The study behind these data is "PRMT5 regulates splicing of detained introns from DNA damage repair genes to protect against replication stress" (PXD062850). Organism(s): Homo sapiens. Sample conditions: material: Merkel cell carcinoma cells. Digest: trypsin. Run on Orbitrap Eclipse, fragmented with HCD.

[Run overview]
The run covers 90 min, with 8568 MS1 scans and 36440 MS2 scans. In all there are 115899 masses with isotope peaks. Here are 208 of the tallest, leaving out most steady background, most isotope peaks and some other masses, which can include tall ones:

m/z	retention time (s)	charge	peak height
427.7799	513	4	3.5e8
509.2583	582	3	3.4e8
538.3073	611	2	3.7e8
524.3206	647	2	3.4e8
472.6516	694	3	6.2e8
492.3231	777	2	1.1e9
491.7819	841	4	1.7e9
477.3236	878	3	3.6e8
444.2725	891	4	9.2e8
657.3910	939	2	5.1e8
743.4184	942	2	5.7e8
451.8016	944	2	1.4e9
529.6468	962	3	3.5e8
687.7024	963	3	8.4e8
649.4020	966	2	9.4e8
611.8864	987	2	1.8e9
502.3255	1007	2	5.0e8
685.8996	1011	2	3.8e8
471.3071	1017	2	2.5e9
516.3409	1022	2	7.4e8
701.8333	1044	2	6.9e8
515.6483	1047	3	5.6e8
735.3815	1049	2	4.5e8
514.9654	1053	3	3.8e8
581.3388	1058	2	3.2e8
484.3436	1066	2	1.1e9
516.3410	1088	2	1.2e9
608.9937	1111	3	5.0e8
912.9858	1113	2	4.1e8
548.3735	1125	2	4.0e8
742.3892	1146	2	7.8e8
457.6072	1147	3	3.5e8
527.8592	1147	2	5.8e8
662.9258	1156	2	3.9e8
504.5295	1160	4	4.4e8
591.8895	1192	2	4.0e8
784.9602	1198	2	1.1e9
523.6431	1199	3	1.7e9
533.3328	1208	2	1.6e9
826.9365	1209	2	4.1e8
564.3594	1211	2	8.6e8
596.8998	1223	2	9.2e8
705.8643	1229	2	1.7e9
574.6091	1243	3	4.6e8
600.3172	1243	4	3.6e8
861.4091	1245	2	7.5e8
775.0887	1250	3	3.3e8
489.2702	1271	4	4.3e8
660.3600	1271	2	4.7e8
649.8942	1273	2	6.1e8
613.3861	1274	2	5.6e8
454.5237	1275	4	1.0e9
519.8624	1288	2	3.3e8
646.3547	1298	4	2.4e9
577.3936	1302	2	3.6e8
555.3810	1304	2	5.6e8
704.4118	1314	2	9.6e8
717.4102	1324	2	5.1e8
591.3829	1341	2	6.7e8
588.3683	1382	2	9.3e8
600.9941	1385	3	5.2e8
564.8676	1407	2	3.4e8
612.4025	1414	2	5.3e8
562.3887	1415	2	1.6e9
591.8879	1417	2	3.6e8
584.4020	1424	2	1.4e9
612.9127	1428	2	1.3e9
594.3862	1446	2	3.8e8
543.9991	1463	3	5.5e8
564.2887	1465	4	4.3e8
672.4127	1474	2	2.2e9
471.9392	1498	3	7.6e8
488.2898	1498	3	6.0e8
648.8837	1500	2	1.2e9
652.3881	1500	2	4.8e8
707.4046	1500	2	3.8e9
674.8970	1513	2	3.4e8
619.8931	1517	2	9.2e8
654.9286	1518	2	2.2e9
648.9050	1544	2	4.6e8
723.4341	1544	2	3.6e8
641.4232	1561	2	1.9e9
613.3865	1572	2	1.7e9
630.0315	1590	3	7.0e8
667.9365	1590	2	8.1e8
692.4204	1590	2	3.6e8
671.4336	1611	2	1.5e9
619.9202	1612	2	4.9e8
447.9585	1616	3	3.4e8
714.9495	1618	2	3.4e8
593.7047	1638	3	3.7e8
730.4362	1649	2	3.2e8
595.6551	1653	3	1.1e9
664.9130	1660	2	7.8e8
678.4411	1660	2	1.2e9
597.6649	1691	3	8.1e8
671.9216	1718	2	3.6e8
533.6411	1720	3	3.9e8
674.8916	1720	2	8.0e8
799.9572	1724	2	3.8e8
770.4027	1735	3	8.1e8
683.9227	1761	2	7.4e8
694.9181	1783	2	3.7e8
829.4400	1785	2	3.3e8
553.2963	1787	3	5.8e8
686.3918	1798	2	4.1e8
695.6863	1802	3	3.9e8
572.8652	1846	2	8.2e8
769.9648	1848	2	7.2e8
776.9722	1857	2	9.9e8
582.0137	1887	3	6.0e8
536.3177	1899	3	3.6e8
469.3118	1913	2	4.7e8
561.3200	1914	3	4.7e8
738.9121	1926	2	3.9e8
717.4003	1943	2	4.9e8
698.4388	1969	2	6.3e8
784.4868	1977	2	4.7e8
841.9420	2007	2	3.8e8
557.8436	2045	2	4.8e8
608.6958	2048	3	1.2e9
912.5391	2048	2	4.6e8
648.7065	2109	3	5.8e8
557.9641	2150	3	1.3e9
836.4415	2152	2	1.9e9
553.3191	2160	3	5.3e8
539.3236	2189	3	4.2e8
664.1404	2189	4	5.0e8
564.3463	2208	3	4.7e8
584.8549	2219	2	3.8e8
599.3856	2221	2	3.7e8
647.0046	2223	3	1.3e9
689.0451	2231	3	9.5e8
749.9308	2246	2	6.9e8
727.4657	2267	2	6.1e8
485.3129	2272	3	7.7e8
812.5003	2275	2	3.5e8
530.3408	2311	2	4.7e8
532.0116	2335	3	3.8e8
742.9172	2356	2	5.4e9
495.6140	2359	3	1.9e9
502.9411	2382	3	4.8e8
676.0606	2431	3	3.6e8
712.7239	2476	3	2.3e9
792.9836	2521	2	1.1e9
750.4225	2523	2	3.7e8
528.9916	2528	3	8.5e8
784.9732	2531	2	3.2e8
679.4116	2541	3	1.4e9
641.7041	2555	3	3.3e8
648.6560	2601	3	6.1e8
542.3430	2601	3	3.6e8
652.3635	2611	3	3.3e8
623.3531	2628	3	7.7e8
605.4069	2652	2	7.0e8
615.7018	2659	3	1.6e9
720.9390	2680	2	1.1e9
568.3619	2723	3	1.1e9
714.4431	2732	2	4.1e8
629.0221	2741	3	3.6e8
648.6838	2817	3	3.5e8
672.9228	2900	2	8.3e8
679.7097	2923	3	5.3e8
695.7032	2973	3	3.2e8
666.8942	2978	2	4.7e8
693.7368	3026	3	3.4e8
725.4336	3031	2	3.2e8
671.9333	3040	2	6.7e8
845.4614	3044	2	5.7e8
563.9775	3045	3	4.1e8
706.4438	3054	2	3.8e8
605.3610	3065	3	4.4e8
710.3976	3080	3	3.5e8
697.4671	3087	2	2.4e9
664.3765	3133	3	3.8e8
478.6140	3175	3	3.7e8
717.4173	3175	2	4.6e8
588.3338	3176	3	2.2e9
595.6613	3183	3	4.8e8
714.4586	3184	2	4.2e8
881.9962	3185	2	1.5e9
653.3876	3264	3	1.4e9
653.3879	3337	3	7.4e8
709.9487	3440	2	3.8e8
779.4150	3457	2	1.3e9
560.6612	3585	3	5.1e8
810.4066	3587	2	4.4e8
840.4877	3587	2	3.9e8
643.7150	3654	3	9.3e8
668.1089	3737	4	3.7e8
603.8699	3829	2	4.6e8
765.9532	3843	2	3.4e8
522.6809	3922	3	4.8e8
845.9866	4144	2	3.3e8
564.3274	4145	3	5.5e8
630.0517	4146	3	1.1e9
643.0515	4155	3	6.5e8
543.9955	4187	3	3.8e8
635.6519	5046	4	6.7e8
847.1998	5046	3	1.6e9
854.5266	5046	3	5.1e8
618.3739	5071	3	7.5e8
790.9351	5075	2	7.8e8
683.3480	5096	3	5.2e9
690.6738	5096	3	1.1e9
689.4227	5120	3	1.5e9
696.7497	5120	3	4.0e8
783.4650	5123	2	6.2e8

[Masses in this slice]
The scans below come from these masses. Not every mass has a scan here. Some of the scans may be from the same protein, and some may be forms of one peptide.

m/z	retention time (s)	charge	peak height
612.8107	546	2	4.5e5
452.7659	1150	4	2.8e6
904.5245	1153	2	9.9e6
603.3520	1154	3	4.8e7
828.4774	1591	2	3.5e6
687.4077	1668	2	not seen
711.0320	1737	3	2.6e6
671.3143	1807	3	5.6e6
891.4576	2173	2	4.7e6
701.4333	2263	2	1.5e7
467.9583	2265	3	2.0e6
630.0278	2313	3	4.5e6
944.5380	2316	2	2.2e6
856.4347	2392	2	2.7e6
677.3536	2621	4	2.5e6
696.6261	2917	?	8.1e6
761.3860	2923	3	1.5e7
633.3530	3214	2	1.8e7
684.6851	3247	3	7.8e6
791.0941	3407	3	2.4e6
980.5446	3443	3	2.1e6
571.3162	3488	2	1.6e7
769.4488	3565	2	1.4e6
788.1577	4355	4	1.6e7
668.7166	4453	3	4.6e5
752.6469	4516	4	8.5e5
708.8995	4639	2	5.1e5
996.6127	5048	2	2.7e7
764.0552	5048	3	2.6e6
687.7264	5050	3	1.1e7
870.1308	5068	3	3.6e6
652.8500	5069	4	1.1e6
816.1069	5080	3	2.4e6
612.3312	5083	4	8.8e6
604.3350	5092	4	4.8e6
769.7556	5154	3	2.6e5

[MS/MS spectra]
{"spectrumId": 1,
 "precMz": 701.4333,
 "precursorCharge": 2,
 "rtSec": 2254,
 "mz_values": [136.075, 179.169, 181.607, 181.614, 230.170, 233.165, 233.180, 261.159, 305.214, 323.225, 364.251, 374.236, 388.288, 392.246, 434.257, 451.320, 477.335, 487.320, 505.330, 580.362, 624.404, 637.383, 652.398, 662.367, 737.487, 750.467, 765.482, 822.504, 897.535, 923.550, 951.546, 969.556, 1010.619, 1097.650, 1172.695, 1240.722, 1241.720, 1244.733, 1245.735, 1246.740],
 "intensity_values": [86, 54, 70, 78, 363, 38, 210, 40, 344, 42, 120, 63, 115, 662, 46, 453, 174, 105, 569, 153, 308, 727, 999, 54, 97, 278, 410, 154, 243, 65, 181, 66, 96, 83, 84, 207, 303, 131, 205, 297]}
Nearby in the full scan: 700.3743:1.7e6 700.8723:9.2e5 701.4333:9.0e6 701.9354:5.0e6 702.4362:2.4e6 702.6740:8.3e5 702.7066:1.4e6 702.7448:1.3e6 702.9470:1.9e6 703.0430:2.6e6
Top hit: [+304.2071]-SLFIGEK[+304.2071], 99%
From: RNA-binding protein 34 (RBM34, P42696)
Peak assignments:
451.320 → y1
580.362 → y2
637.383 → y3
750.467 → y4
897.535 → y5
1010.619 → y6
392.246 → b1
505.330 → b2
652.398 → b3
765.482 → b4
822.504 → b5
951.546 → b6
487.320 → b2-H2O
364.251 → a1
477.335 → a2
624.404 → a3
737.487 → a4
923.550 → a6
233.165 → int(LF-CO)
261.159 → int(LF)
305.214 → cleaved tag

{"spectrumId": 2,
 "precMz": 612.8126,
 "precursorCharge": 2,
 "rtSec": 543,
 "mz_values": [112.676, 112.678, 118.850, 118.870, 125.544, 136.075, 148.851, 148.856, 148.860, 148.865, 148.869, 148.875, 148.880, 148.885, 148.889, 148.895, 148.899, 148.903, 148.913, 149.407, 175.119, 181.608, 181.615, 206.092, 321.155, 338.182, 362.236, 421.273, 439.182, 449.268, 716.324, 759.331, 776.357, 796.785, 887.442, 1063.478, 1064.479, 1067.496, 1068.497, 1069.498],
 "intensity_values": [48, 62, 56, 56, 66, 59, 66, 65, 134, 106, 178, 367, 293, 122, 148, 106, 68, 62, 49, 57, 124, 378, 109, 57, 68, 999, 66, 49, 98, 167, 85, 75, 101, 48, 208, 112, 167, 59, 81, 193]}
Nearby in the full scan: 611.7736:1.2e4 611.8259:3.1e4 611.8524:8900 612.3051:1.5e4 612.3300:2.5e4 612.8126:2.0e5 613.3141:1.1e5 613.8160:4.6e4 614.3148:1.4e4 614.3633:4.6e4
Top hit: [+304.2071]-GSPPEDYR, 95%
From: RNA-binding protein 34 (RBM34, P42696)
Peak assignments:
175.119 → y1
338.182 → y2
776.357 → y6
362.236 → b1
449.268 → b2
887.442 → b6
321.155 → y2-NH3
759.331 → y6-NH3
421.273 → a2
439.182 → int(PPED)
136.075 → immonium Y

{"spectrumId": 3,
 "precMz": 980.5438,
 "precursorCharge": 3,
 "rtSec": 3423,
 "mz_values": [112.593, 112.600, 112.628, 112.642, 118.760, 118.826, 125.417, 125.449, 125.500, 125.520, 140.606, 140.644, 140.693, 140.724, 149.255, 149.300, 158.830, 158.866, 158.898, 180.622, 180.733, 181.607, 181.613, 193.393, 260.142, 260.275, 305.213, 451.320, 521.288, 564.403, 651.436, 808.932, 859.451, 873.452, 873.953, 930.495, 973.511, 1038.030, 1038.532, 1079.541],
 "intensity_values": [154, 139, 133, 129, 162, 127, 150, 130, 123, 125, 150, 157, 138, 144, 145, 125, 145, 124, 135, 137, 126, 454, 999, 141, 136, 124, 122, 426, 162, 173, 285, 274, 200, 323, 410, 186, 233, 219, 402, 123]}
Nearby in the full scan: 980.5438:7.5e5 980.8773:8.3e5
Top hit: [+304.2071]-SESGERPQITINEISEITSIK[+304.2071], 90%
From: Histone acetyltransferase KAT5 (KAT5, Q92993)
Peak assignments:
451.320 → y1
564.403 → y2
651.436 → y3
521.288 → b2
808.932 → b12(2+)
873.452 → b13(2+)
973.511 → b15(2+)
1038.030 → b16(2+)
305.213 → cleaved tag
873.953 → b13(2+) 13C
1038.532 → b16(2+) 13C

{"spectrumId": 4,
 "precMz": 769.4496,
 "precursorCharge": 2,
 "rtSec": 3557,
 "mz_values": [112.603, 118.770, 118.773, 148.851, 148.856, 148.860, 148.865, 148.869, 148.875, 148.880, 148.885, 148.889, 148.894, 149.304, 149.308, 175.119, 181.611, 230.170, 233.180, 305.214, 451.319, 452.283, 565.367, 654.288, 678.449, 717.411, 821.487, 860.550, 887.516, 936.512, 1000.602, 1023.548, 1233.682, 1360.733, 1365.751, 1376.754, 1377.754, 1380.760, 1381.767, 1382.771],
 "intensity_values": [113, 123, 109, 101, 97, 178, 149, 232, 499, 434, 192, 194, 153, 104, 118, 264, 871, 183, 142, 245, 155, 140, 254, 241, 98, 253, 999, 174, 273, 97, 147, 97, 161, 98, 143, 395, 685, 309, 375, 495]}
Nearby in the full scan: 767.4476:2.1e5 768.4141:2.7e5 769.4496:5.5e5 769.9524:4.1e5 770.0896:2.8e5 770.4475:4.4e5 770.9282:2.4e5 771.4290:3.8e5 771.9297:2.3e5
Top hit: [+304.2071]-PLSDLGLLSYR, 50%; or [+304.2071]-PLSDLGLISYR, 50%
Mass alone cannot separate the I and L versions.
From: Histone acetyltransferase KAT5 (KAT5, Q92993) (or a close relative)
Peak assignments (best match):
175.119 → y1
821.487 → y7
936.512 → y8
1023.548 → y9
717.411 → b4
887.516 → b6
1000.602 → b7
305.214 → cleaved tag

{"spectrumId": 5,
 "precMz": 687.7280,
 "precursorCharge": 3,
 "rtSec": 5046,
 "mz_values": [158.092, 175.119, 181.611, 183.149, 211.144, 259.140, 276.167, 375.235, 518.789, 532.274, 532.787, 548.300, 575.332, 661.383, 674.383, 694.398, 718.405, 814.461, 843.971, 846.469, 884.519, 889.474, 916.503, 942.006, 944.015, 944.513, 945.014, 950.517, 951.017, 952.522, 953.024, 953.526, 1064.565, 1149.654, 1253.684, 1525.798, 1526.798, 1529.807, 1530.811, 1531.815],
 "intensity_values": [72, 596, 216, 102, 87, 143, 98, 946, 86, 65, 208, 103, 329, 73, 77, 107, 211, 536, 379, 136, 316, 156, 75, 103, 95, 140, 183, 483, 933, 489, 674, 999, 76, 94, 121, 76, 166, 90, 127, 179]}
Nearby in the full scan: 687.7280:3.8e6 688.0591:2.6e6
Top hit: none found

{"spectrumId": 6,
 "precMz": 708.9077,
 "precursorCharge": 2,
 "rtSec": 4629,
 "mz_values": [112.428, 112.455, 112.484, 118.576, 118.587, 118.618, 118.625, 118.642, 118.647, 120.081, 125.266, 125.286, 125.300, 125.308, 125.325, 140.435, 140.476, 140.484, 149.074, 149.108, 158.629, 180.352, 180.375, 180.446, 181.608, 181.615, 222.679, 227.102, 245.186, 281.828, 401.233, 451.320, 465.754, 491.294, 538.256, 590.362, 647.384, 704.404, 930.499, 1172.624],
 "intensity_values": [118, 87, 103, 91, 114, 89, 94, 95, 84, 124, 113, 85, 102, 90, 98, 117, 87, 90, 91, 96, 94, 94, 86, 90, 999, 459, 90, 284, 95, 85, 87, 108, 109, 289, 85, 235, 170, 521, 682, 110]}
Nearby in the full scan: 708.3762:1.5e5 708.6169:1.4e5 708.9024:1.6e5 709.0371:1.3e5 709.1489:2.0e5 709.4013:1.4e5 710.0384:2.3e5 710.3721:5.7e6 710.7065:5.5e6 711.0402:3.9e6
Top hit: [+304.2071]-WVGGPEIELI, 99%
From: T-complex protein 1 subunit epsilon (CCT5, P48643)
Peak assignments:
245.186 → y2
491.294 → b1
590.362 → b2
647.384 → b3
704.404 → b4
930.499 → b6
1172.624 → b8

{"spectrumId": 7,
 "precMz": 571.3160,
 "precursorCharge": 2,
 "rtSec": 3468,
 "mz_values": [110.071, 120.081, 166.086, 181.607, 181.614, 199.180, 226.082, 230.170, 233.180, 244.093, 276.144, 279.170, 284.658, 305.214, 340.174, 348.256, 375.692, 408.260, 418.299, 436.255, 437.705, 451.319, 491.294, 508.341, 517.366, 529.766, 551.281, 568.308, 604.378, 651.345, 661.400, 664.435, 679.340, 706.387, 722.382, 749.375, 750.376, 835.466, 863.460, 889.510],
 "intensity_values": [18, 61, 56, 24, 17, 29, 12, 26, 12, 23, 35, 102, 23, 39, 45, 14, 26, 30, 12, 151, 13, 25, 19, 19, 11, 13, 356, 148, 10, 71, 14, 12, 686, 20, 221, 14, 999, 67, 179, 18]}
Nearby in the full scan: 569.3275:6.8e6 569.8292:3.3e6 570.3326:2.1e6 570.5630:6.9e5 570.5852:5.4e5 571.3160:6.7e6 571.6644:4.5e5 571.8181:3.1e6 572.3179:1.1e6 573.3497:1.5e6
Top hit: [+304.2071]-MDQAIIF, 99%
From: ATP-dependent RNA helicase DDX1 (DDX1, Q92499)
Peak assignments:
166.086 → y1
279.170 → y2
436.255 → b1
551.281 → b2
679.340 → b3
750.376 → b4
863.460 → b5
408.260 → a1
651.345 → a3
722.382 → a4
835.466 → a5
244.093 → int(DQ)
120.081 → immonium F
305.214 → cleaved tag

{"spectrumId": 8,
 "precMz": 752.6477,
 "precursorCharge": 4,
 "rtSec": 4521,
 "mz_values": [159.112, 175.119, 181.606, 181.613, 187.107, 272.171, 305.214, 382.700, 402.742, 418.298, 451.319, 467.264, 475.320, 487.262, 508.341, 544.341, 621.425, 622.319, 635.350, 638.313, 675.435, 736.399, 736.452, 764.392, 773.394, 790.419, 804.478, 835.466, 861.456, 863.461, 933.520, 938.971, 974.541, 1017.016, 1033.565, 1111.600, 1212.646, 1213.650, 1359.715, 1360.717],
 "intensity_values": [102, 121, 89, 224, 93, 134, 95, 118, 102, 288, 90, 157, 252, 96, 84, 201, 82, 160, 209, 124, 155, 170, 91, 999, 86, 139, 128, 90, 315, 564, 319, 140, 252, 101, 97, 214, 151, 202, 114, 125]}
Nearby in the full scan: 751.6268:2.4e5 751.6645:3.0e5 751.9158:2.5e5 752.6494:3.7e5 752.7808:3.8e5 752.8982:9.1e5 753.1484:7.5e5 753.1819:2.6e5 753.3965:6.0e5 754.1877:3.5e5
Top hit: [+304.2071]-LGC[+57.0215]EVLGVSVDSQFTHLAW[+3.9949]INTPR, 85%; or another sequence or form, 15%
From: Peroxiredoxin-2 (PRDX2, P32119)
Peak assignments:
175.119 → y1
272.171 → y2
487.262 → y4
790.419 → y6
861.456 → y7
974.541 → y8
1111.600 → y9
1212.646 → y10
1359.715 → y11
418.298 → b1
475.320 → b2
635.350 → b3
764.392 → b4
863.461 → b5
1033.565 → b7
773.394 → y6-NH3
736.399 → a4
835.466 → a5
159.112 → int(VS-CO)
187.107 → int(VS)
305.214 → cleaved tag
1213.650 → y10 13C
1360.717 → y11 13C

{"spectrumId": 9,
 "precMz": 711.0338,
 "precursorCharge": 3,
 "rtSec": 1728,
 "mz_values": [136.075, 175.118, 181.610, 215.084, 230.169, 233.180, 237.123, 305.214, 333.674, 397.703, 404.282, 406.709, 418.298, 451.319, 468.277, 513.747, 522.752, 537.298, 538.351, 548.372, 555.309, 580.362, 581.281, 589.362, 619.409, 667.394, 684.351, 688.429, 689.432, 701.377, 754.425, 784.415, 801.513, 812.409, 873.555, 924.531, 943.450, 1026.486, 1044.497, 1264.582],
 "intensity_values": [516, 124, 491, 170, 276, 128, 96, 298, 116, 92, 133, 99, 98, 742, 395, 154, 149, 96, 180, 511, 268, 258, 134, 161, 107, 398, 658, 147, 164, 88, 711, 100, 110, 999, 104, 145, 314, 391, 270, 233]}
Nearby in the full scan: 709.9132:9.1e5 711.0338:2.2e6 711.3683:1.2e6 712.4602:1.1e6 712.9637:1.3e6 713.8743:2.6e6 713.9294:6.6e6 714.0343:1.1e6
Top hit: [+304.2071]-YSEQMTYGISSEK[+304.2071], 99%
From: Inhibitor of nuclear factor kappa-B kinase subunit alpha (CHUK, O15111)
Peak assignments:
451.319 → y1
580.362 → y2
667.394 → y3
754.425 → y4
924.531 → y6
468.277 → b1
555.309 → b2
684.351 → b3
812.409 → b4
943.450 → b5
1044.497 → b6
1264.582 → b8
537.298 → b2-H2O
1026.486 → b6-H2O
784.415 → a4
136.075 → immonium Y
305.214 → cleaved tag

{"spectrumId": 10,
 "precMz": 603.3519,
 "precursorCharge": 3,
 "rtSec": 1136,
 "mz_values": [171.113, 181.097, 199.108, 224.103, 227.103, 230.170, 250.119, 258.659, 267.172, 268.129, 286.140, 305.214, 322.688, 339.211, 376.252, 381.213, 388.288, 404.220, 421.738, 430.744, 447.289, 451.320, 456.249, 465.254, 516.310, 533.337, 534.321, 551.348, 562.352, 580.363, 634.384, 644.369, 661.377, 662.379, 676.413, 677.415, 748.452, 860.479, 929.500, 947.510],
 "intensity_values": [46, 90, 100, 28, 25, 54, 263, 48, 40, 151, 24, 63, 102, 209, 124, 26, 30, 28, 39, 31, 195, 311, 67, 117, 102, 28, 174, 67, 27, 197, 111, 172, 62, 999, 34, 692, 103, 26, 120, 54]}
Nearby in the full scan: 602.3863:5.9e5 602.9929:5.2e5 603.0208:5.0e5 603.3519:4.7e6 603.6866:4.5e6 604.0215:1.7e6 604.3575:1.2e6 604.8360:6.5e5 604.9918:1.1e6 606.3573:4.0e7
Top hit: [+304.2071]-AASQPTSLAPEK[+304.2071], 99%
From: Membrane-bound acylglycerophosphatidylinositol O-acyltransferase MBOAT7 (MBOAT7, Q96N66)
Peak assignments:
451.320 → y1
580.363 → y2
677.415 → y3
339.211 → y3(2+)
748.452 → y4
376.252 → b1
447.289 → b2
534.321 → b3
662.379 → b4
860.479 → b6
947.510 → b7
562.352 → y2-H2O
516.310 → b3-H2O
644.369 → b4-H2O
929.500 → b7-H2O
634.384 → a4
171.113 → int(PT-CO)
181.097 → int(PT-H2O)
199.108 → int(PT)
227.103 → int(PE)
268.129 → int(PTS-H2O)
286.140 → int(PTS)
305.214 → cleaved tag

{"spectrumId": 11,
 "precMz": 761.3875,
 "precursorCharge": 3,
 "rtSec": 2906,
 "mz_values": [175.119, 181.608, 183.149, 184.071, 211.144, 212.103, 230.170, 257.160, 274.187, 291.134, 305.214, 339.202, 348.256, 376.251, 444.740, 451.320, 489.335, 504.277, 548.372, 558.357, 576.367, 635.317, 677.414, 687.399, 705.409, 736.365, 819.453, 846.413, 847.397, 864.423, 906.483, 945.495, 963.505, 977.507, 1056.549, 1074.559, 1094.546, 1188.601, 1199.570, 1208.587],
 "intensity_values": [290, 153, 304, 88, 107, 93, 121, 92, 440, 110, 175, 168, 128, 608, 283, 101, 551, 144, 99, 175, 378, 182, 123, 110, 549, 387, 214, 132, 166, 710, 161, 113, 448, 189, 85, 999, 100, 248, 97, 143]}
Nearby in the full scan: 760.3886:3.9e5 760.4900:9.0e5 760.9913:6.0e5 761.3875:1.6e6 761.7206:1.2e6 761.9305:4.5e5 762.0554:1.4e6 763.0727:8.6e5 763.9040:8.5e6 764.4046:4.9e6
Top hit: [+304.2071]-ALSENSGMNPIQTMTEVR, 99%
From: T-complex protein 1 subunit epsilon (CCT5, P48643)
Peak assignments:
175.119 → y1
274.187 → y2
504.277 → y4
635.317 → y5
736.365 → y6
864.423 → y7
977.507 → y8
1074.559 → y9
1188.601 → y10
376.251 → b1
489.335 → b2
576.367 → b3
705.409 → b4
819.453 → b5
906.483 → b6
963.505 → b7
1094.546 → b8
1208.587 → b9
257.160 → y2-NH3
846.413 → y7-H2O
847.397 → y7-NH3
1056.549 → y9-H2O
558.357 → b3-H2O
687.399 → b4-H2O
945.495 → b7-H2O
348.256 → a1
548.372 → a3
677.414 → a4
183.149 → int(PI-CO)
211.144 → int(PI)
212.103 → int(NP)
339.202 → int(PIQ)
305.214 → cleaved tag

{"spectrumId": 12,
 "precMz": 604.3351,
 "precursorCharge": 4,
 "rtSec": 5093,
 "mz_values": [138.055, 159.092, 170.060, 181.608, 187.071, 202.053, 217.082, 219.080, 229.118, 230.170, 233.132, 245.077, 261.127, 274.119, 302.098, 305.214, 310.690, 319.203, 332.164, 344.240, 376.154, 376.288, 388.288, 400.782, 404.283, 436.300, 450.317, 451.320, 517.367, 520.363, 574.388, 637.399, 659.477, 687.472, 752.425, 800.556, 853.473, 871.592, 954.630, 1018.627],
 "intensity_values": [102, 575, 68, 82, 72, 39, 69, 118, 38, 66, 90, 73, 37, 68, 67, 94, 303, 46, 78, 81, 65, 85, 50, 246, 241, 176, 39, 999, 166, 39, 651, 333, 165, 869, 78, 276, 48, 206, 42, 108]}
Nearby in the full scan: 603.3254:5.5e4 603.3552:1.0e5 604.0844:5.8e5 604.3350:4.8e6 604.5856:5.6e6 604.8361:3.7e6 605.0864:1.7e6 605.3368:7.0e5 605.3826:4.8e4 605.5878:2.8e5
Top hit: [+304.2071]-VLGILAM[+15.9949]IDEGETDWK[+304.2071], 99%
From: Inorganic pyrophosphatase (PPA1, Q15181)
Peak assignments:
451.320 → y1
637.399 → y2
319.203 → y2(2+)
752.425 → y3
853.473 → y4
404.283 → b1
517.367 → b2
574.388 → b3
687.472 → b4
800.556 → b5
871.592 → b6
1018.627 → b7
310.690 → y2-NH3(2+)
954.630 → b7-CH4SO
376.288 → a1
659.477 → a4
187.071 → int(EG)
217.082 → int(TD)
219.080 → int(AM[+15.9949])
229.118 → int(ID)
233.132 → int(M[+15.9949]I-CO)
245.077 → int(DE)
261.127 → int(M[+15.9949]I)
302.098 → int(DEG)
332.164 → int(LAM[+15.9949])
376.154 → int(M[+15.9949]ID)
159.092 → immonium W
305.214 → cleaved tag

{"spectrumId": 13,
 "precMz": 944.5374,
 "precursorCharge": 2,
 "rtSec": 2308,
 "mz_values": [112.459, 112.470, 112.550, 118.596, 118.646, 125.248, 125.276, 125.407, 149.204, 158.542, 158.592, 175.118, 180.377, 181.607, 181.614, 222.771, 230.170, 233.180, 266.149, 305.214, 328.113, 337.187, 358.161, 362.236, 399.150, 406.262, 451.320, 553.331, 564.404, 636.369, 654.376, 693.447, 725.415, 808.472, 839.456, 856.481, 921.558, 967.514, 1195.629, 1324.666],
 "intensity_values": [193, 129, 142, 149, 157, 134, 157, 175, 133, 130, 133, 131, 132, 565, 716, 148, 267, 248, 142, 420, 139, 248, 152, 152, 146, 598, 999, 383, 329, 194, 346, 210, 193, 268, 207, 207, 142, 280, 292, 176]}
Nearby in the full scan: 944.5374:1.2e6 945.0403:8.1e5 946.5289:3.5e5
Top hit: [+304.2071]-TFTANQIDEIK[+304.2071], 99%
From: Actin-related protein 6 (ACTR6, Q9GZN1)
Peak assignments:
451.320 → y1
564.404 → y2
693.447 → y3
808.472 → y4
921.558 → y5
406.262 → b1
553.331 → b2
654.376 → b3
725.415 → b4
839.456 → b5
967.514 → b6
1195.629 → b8
1324.666 → b9
636.369 → b3-H2O
358.161 → int(IDE)
305.214 → cleaved tag

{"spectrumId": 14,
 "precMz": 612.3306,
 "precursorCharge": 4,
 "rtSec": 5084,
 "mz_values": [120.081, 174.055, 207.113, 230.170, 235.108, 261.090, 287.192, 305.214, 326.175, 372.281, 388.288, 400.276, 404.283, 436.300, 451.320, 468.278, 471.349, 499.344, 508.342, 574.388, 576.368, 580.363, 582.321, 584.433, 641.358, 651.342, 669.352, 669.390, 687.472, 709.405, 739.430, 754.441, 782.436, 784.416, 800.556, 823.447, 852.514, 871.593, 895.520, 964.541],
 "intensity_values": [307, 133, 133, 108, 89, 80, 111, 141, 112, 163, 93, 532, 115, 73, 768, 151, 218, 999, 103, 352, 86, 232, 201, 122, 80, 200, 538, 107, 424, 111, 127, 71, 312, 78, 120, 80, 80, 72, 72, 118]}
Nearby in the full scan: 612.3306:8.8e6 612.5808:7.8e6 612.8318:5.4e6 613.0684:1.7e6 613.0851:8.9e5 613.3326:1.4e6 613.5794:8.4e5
Relative to scan 12, the neutral mass is about 31.98 Da heavier. Shared peaks include scan 12's b1, b3, b4, b5, b6 and y1. Shifted by that mass: scan 12's y2 to 669.390, y3 to 784.416.
Top hit: [+304.2071]-VLGILAM[+15.9949]IDEGETDW[+31.9898]K[+304.2071], 90%
From: Inorganic pyrophosphatase (PPA1, Q15181)
Peak assignments:
451.320 → y1
669.390 → y2
784.416 → y3
404.283 → b1
574.388 → b3
687.472 → b4
800.556 → b5
871.593 → b6
305.214 → cleaved tag

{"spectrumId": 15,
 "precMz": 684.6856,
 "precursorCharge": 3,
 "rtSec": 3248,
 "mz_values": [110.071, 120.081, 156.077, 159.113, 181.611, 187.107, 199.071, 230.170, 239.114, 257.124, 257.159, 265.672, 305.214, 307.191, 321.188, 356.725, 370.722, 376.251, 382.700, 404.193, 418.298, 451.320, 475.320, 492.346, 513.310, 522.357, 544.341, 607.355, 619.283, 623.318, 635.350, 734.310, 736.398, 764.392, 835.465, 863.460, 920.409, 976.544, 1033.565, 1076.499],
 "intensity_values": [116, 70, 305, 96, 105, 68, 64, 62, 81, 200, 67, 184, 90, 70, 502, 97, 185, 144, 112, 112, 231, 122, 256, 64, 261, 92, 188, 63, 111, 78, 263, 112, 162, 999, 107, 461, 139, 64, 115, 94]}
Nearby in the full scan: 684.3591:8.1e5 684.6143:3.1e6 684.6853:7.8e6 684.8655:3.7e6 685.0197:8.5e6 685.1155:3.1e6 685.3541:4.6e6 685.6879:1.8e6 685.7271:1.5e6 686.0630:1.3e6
Relative to scan 8, the neutral mass is about 955.53 Da lighter. Shared peaks include scan 8's b1, b2, b3, b4, b5 and b7. Shifted by that mass: that scan's y9 to 156.077 (y1 here), y10 to 257.124 (y2 here), y11 to 404.193 (y3 here).
Top hit: [+304.2071]-LGC[+57.0215]EVLGVSVDSQFTH, 99%
From: Peroxiredoxin-2 (PRDX2, P32119)
Peak assignments:
156.077 → y1
257.124 → y2
404.193 → y3
619.283 → y5
734.310 → y6
920.409 → y8
1076.499 → y10
418.298 → b1
475.320 → b2
635.350 → b3
764.392 → b4
863.460 → b5
976.544 → b6
1033.565 → b7
239.114 → y2-H2O
607.355 → a3
736.398 → a4
835.465 → a5
159.113 → int(VS-CO)
187.107 → int(VS)
110.071 → immonium H
120.081 → immonium F
305.214 → cleaved tag

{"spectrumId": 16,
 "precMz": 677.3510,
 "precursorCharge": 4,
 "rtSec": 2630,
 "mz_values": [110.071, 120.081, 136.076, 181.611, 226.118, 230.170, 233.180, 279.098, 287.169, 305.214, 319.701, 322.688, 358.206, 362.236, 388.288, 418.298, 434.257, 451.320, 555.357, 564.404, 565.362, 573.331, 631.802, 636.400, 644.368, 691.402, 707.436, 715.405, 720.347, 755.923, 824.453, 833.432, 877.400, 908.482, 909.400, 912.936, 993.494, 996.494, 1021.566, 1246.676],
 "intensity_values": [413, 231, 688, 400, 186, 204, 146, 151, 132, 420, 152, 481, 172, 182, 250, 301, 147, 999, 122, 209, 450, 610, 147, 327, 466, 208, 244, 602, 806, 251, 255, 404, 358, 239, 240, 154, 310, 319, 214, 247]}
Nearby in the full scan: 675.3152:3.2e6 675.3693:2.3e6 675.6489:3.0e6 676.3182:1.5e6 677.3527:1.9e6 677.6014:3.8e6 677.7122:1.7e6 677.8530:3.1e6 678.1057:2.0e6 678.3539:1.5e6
Top hit: [+304.2071]-GPNAAYDFSQ[+0.9840]AATTGELAANK[+304.2071], 80%; or [+304.2071]-GPNAAYDFSQAATTGELAANK[+304.2071] at M+1, 10%
Deamidation and a 13C precursor both add about 1 Da.
From: Melanoma-associated antigen D1 (MAGED1, Q9Y5V3)
Peak assignments (best match):
451.320 → y1
565.362 → y2
636.400 → y3
707.436 → y4
996.494 → y16(2+)
362.236 → b1
573.331 → b3
644.368 → b4
715.405 → b5
993.494 → b7
279.098 → int(YD)
120.081 → immonium F
136.076 → immonium Y
305.214 → cleaved tag

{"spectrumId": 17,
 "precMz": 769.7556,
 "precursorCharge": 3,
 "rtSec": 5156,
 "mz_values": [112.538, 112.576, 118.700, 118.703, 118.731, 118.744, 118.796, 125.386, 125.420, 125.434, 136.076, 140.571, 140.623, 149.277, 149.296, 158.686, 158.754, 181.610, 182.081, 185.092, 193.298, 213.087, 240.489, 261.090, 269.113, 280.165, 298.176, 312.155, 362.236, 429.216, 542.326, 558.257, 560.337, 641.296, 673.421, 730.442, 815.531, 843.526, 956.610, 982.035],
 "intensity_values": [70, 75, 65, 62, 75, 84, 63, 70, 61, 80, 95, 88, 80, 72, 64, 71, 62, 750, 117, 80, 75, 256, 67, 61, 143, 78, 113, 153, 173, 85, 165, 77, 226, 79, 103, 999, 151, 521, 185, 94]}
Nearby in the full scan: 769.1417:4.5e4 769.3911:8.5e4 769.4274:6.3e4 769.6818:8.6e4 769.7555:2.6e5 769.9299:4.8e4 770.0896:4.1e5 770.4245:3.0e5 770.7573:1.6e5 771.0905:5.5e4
Top hit: [+304.2071]-GPTLGLLPDVPSLMETLSY, 90%
From: Membrane-bound acylglycerophosphatidylinositol O-acyltransferase MBOAT7 (MBOAT7, Q96N66)
Peak assignments:
182.081 → y1
269.113 → y2
362.236 → b1
560.337 → b3
673.421 → b4
730.442 → b5
843.526 → b6
956.610 → b7
542.326 → b3-H2O
815.531 → a6
185.092 → int(PS)
213.087 → int(PD)
261.090 → int(ME)
280.165 → int(PSL-H2O)
298.176 → int(PSL)
312.155 → int(PDV)
429.216 → int(PSLM)
558.257 → int(PSLME)
136.076 → immonium Y

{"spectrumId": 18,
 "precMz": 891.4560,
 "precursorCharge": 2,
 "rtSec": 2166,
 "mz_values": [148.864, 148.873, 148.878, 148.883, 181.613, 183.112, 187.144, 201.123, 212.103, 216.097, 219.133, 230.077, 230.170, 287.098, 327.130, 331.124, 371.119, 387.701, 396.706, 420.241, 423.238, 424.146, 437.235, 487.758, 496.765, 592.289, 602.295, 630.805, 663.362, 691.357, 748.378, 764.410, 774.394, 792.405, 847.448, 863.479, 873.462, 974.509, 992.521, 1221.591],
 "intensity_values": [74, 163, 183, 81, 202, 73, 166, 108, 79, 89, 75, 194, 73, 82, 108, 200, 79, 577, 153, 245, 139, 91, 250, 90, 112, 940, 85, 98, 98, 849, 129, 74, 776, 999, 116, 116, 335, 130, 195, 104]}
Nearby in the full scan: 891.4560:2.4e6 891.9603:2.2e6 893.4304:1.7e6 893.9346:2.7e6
Top hit: [+304.2071]-DGDVTVTNDGATILS, 99%
From: T-complex protein 1 subunit epsilon (CCT5, P48643)
Peak assignments:
219.133 → y2
420.241 → b1
592.289 → b3
691.357 → b4
792.405 → b5
992.521 → b7
1221.591 → b9
201.123 → y2-H2O
774.394 → b5-H2O
873.462 → b6-H2O
974.509 → b7-H2O
663.362 → a4
764.410 → a5
216.097 → int(TN)
230.077 → int(ND)
287.098 → int(NDG)
331.124 → int(TND)

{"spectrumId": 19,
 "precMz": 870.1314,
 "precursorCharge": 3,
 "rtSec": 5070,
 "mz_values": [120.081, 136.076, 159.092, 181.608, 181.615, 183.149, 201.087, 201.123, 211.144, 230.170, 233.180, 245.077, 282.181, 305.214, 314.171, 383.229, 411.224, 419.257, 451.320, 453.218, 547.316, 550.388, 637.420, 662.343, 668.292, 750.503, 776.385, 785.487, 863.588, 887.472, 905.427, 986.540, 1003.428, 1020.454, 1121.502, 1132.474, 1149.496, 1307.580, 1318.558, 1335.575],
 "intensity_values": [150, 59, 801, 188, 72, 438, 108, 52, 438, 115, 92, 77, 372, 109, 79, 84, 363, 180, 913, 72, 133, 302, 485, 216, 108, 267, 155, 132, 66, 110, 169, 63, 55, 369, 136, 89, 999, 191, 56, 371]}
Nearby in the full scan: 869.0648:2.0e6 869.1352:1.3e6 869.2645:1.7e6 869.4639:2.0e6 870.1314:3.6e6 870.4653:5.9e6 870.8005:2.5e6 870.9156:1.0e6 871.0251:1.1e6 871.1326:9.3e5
Top hit: [+304.2071]-NQDNEDEWPLAEILSVK[+304.2071], 99%
From: Histone acetyltransferase KAT5 (KAT5, Q92993)
Peak assignments:
451.320 → y1
550.388 → y2
637.420 → y3
750.503 → y4
863.588 → y5
419.257 → b1
547.316 → b2
662.343 → b3
776.385 → b4
905.427 → b5
1020.454 → b6
1149.496 → b7
1335.575 → b8
1003.428 → b6-NH3
1132.474 → b7-NH3
1318.558 → b8-NH3
1121.502 → a7
1307.580 → a8
183.149 → int(PL-CO)
201.087 → int(AE)
201.123 → int(LS)
211.144 → int(PL)
245.077 → int(ED)
282.181 → int(PLA)
314.171 → int(LAE)
411.224 → int(PLAE)
159.092 → immonium W
305.214 → cleaved tag

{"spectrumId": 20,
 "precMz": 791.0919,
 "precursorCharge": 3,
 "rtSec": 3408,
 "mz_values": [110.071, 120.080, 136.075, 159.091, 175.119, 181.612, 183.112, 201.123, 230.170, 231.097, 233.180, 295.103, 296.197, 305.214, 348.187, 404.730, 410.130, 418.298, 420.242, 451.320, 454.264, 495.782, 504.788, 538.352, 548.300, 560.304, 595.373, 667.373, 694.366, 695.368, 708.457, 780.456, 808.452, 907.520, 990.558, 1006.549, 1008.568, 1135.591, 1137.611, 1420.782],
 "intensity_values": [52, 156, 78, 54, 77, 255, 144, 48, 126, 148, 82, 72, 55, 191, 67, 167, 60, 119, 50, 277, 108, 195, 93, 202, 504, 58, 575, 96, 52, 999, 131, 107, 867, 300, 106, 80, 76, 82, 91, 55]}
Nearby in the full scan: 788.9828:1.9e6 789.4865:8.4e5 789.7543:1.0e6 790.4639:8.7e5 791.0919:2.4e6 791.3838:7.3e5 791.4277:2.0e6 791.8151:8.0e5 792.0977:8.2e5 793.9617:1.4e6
Top hit: unknown

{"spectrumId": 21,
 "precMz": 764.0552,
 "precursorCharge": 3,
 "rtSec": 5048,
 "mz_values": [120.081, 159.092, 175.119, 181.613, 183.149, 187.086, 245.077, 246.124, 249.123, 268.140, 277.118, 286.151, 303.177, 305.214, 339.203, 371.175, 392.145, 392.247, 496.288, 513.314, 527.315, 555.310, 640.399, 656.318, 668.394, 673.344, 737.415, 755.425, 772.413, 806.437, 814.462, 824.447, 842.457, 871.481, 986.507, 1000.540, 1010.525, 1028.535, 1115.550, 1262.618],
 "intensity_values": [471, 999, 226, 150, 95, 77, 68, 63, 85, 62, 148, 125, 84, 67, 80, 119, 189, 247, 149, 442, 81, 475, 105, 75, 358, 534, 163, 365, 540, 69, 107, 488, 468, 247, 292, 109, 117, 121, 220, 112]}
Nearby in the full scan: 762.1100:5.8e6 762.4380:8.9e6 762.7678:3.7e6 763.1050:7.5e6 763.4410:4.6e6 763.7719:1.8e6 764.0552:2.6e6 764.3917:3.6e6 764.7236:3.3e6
Top hit: [+304.2071]-SYLSSWFEDVVC[+57.0215]PIQR, 99%
From: Protein Njmu-R1 (C17orf75, Q9HAS0)
Peak assignments:
175.119 → y1
303.177 → y2
513.314 → y4
673.344 → y5
772.413 → y6
871.481 → y7
986.507 → y8
1115.550 → y9
1262.618 → y10
392.247 → b1
555.310 → b2
668.394 → b3
755.425 → b4
842.457 → b5
1028.535 → b6
286.151 → y2-NH3
496.288 → y4-NH3
656.318 → y5-NH3
737.415 → b4-H2O
824.447 → b5-H2O
1010.525 → b6-H2O
527.315 → a2
640.399 → a3
814.462 → a5
1000.540 → a6
245.077 → int(ED)
249.123 → int(FE-CO)
277.118 → int(FE)
339.203 → int(PIQ)
371.175 → int(C[+57.0215]PI)
392.145 → int(FED)
120.081 → immonium F
159.092 → immonium W
305.214 → cleaved tag

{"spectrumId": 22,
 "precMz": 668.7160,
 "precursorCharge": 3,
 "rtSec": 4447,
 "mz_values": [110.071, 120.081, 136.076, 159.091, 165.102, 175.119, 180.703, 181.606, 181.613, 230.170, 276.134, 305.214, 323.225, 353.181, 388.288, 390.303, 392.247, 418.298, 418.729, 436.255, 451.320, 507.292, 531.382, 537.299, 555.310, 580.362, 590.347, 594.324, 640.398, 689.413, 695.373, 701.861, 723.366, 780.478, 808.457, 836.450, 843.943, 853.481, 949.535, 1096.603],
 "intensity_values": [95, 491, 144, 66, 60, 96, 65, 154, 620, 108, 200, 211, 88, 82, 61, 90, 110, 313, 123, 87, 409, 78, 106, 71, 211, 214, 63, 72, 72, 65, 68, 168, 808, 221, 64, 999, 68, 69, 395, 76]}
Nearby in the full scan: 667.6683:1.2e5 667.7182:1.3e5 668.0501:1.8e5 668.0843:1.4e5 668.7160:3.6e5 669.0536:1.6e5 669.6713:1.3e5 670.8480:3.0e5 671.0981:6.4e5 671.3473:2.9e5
Top hit: [+304.2071]-MASELLFQLSEK[+304.2071], 99%
From: Zinc finger protein 827 (ZNF827, Q17R98)
Peak assignments:
451.320 → y1
580.362 → y2
780.478 → y4
436.255 → b1
507.292 → b2
594.324 → b3
723.366 → b4
836.450 → b5
949.535 → b6
1096.603 → b7
695.373 → a4
808.457 → a5
276.134 → int(FQ)
120.081 → immonium F
305.214 → cleaved tag

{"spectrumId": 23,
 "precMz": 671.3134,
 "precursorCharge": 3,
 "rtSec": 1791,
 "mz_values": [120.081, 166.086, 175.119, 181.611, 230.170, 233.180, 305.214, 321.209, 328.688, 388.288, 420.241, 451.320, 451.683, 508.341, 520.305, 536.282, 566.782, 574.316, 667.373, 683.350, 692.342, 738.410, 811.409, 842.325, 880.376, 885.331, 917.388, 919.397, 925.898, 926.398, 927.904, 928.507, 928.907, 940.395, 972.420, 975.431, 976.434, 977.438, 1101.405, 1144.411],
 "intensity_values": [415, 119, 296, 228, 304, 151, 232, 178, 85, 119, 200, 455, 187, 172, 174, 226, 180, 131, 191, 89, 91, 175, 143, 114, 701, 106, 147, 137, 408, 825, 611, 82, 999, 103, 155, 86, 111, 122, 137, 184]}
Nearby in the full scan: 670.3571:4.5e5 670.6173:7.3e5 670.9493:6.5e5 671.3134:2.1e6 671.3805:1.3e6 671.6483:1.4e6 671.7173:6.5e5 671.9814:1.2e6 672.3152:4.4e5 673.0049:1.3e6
Top hit: [+304.2071]-GSAFAIGSDGLC[+57.0215]C[+57.0215]QSR with a sodium ion in place of a proton (+21.982 Da); the site is not settled, 40%; or another sequence or form, 60%
From: ATP-dependent RNA helicase DDX1 (DDX1, Q92499), if the peptide is right
Peak assignments:
175.119 → y1
880.376 → y7
520.305 → b3
667.373 → b4
738.410 → b5
1144.411 → y10-NH3
120.081 → immonium F
305.214 → cleaved tag

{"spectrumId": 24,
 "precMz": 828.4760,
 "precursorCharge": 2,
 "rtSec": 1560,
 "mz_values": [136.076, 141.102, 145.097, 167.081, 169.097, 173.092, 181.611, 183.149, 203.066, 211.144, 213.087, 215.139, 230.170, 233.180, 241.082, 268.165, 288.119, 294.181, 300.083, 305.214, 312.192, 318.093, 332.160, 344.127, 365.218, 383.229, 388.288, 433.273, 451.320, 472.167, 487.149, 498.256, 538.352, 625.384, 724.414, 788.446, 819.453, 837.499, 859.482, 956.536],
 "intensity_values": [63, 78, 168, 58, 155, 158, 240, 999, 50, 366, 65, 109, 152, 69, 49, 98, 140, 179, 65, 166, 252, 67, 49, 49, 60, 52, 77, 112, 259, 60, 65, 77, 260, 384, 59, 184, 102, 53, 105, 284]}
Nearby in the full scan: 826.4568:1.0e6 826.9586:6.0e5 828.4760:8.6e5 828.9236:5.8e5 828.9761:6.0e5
Top hit: [+304.2071]-QASLDLGTDK[+304.2071], 75%; or another sequence or form, 25%
From: ATP-dependent RNA helicase DDX1 (DDX1, Q92499), if the peptide is right
Peak assignments:
451.320 → y1
724.414 → y4
837.499 → y5
433.273 → b1
819.453 → b5
305.214 → cleaved tag

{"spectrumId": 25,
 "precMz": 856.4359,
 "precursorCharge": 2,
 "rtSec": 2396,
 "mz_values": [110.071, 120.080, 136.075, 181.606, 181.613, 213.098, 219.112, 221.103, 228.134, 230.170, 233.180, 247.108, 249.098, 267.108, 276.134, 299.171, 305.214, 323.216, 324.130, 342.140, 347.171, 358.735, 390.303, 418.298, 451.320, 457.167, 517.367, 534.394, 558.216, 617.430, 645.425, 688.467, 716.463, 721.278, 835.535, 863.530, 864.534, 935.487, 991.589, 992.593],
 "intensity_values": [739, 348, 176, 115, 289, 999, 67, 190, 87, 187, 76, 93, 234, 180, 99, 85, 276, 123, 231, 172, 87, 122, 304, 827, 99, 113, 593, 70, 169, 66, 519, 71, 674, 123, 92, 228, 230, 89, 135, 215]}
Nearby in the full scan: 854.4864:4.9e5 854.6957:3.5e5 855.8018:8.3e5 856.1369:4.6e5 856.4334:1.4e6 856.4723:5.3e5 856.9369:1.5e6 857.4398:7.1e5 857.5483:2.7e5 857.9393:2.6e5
Top hit: [+304.2071]-LVQAFQYTDEHG, 99%
From: Peroxiredoxin-2 (PRDX2, P32119)
Peak assignments:
213.098 → y2
342.140 → y3
457.167 → y4
558.216 → y5
721.278 → y6
418.298 → b1
517.367 → b2
645.425 → b3
716.463 → b4
863.530 → b5
991.589 → b6
324.130 → y3-H2O
390.303 → a1
617.430 → a3
688.467 → a4
835.535 → a5
219.112 → int(AF)
228.134 → int(VQ)
249.098 → int(EH-H2O)
267.108 → int(EH)
276.134 → int(FQ)
299.171 → int(VQA)
347.171 → int(QAF)
110.071 → immonium H
120.080 → immonium F
136.075 → immonium Y
305.214 → cleaved tag
864.534 → b5 13C

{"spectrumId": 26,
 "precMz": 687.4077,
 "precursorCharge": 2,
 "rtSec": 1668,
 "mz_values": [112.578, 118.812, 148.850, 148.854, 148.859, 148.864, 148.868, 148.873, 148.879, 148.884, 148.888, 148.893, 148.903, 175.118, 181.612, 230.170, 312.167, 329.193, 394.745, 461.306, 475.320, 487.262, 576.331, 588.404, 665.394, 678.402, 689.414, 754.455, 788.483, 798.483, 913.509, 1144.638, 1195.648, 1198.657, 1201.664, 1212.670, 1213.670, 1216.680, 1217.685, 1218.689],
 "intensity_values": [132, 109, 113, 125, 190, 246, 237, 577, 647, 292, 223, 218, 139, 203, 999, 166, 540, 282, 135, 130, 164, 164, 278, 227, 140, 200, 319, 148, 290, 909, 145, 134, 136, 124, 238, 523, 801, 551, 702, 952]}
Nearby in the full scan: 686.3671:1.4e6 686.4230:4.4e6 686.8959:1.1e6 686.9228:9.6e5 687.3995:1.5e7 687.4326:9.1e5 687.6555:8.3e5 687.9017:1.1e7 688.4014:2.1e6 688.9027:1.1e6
Top hit: [+304.2071]-GVDIVVGTPGR, 99%
From: ATP-dependent RNA helicase DDX1 (DDX1, Q92499)
Peak assignments:
175.118 → y1
329.193 → y3
487.262 → y5
798.483 → y8
913.509 → y9
461.306 → b2
576.331 → b3
689.414 → b4
788.483 → b5
312.167 → y3-NH3
678.402 → prec-H2O(2+)

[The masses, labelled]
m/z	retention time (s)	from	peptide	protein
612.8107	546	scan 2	[+304.2071]-GSPPEDYR	RBM34
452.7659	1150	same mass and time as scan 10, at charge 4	[+304.2071]-AASQPTSLAPEK[+304.2071]	MBOAT7
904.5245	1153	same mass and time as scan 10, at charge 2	[+304.2071]-AASQPTSLAPEK[+304.2071]	MBOAT7
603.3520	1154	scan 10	[+304.2071]-AASQPTSLAPEK[+304.2071]	MBOAT7
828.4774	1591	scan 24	[+304.2071]-QASLDLGTDK[+304.2071] (uncertain)	DDX1, if the peptide is right
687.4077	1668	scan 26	[+304.2071]-GVDIVVGTPGR	DDX1
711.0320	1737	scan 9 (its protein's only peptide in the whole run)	[+304.2071]-YSEQMTYGISSEK[+304.2071]	CHUK (rests on one peptide)
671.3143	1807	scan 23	[+304.2071]-GSAFAIGSDGLC[+57.0215]C[+57.0215]QSR with a sodium ion in place of a proton (+21.982 Da) (unlocalised) (only a guess)	DDX1, if the peptide is right
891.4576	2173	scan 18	[+304.2071]-DGDVTVTNDGATILS	CCT5
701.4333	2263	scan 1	[+304.2071]-SLFIGEK[+304.2071]	RBM34
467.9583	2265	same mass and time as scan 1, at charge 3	[+304.2071]-SLFIGEK[+304.2071]	RBM34
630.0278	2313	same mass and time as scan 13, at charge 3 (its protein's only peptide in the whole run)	[+304.2071]-TFTANQIDEIK[+304.2071]	ACTR6 (rests on one peptide)
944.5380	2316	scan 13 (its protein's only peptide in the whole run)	[+304.2071]-TFTANQIDEIK[+304.2071]	ACTR6 (rests on one peptide)
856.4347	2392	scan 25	[+304.2071]-LVQAFQYTDEHG	PRDX2
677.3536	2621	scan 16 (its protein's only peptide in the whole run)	[+304.2071]-GPNAAYDFSQ[+0.9840]AATTGELAANK[+304.2071] (uncertain)	MAGED1 (rests on one peptide)
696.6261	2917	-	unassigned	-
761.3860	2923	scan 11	[+304.2071]-ALSENSGMNPIQTMTEVR	CCT5
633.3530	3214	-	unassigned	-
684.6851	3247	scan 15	[+304.2071]-LGC[+57.0215]EVLGVSVDSQFTH	PRDX2
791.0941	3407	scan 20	unassigned	-
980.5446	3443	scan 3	[+304.2071]-SESGERPQITINEISEITSIK[+304.2071]	KAT5
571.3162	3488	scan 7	[+304.2071]-MDQAIIF	DDX1
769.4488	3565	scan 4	[+304.2071]-PLSDLGLLSYR (I or L uncertain)	KAT5 (or a close relative)
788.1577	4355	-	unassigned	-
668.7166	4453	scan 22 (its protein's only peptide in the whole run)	[+304.2071]-MASELLFQLSEK[+304.2071]	ZNF827 (rests on one peptide)
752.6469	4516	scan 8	[+304.2071]-LGC[+57.0215]EVLGVSVDSQFTHLAW[+3.9949]INTPR	PRDX2
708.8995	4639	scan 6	[+304.2071]-WVGGPEIELI	CCT5
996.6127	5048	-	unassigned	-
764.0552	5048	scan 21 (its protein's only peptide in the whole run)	[+304.2071]-SYLSSWFEDVVC[+57.0215]PIQR	C17orf75 (rests on one peptide)
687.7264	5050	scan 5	unassigned	-
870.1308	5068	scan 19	[+304.2071]-NQDNEDEWPLAEILSVK[+304.2071]	KAT5
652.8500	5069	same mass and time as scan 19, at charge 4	[+304.2071]-NQDNEDEWPLAEILSVK[+304.2071]	KAT5
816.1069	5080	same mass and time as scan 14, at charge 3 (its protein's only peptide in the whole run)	[+304.2071]-VLGILAM[+15.9949]IDEGETDW[+31.9898]K[+304.2071]	PPA1 (rests on one peptide)
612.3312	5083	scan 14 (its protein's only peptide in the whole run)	[+304.2071]-VLGILAM[+15.9949]IDEGETDW[+31.9898]K[+304.2071]	PPA1 (rests on one peptide)
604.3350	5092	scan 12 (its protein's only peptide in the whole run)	[+304.2071]-VLGILAM[+15.9949]IDEGETDWK[+304.2071]	PPA1 (rests on one peptide)
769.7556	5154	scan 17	[+304.2071]-GPTLGLLPDVPSLMETLSY	MBOAT7

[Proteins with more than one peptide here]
- Scans 1 and 2: 2 peptides of RNA-binding protein 34 (RBM34, P42696). These scans cover residues 27-34 and 400-406 of its 430 residues.
- Scans 3, 4 and 19: 3 peptides of Histone acetyltransferase KAT5 (KAT5, Q92993). These scans cover residues 19-35, 405-415 and 431-451 of its 513 residues. 1 of the peptides could also come from a close relative.
- Scans 6, 11 and 18: 3 peptides of T-complex protein 1 subunit epsilon (CCT5, P48643). These scans cover residues 65-79, 324-333 and 461-478 of its 541 residues.
- Scans 7 and 26: 2 peptides of ATP-dependent RNA helicase DDX1 (DDX1, Q92499). These scans cover residues 339-349 and 506-512 of its 740 residues. Scans 23 and 24 may belong here too.
- Scans 8, 15 and 25: 3 peptides of Peroxiredoxin-2 (PRDX2, P32119). These scans cover residues 68-91 and 158-169 of its 198 residues.
- Scans 10 and 17: 2 peptides of Membrane-bound acylglycerophosphatidylinositol O-acyltransferase MBOAT7 (MBOAT7, Q96N66). These scans cover residues 137-155 and 457-468 of its 472 residues.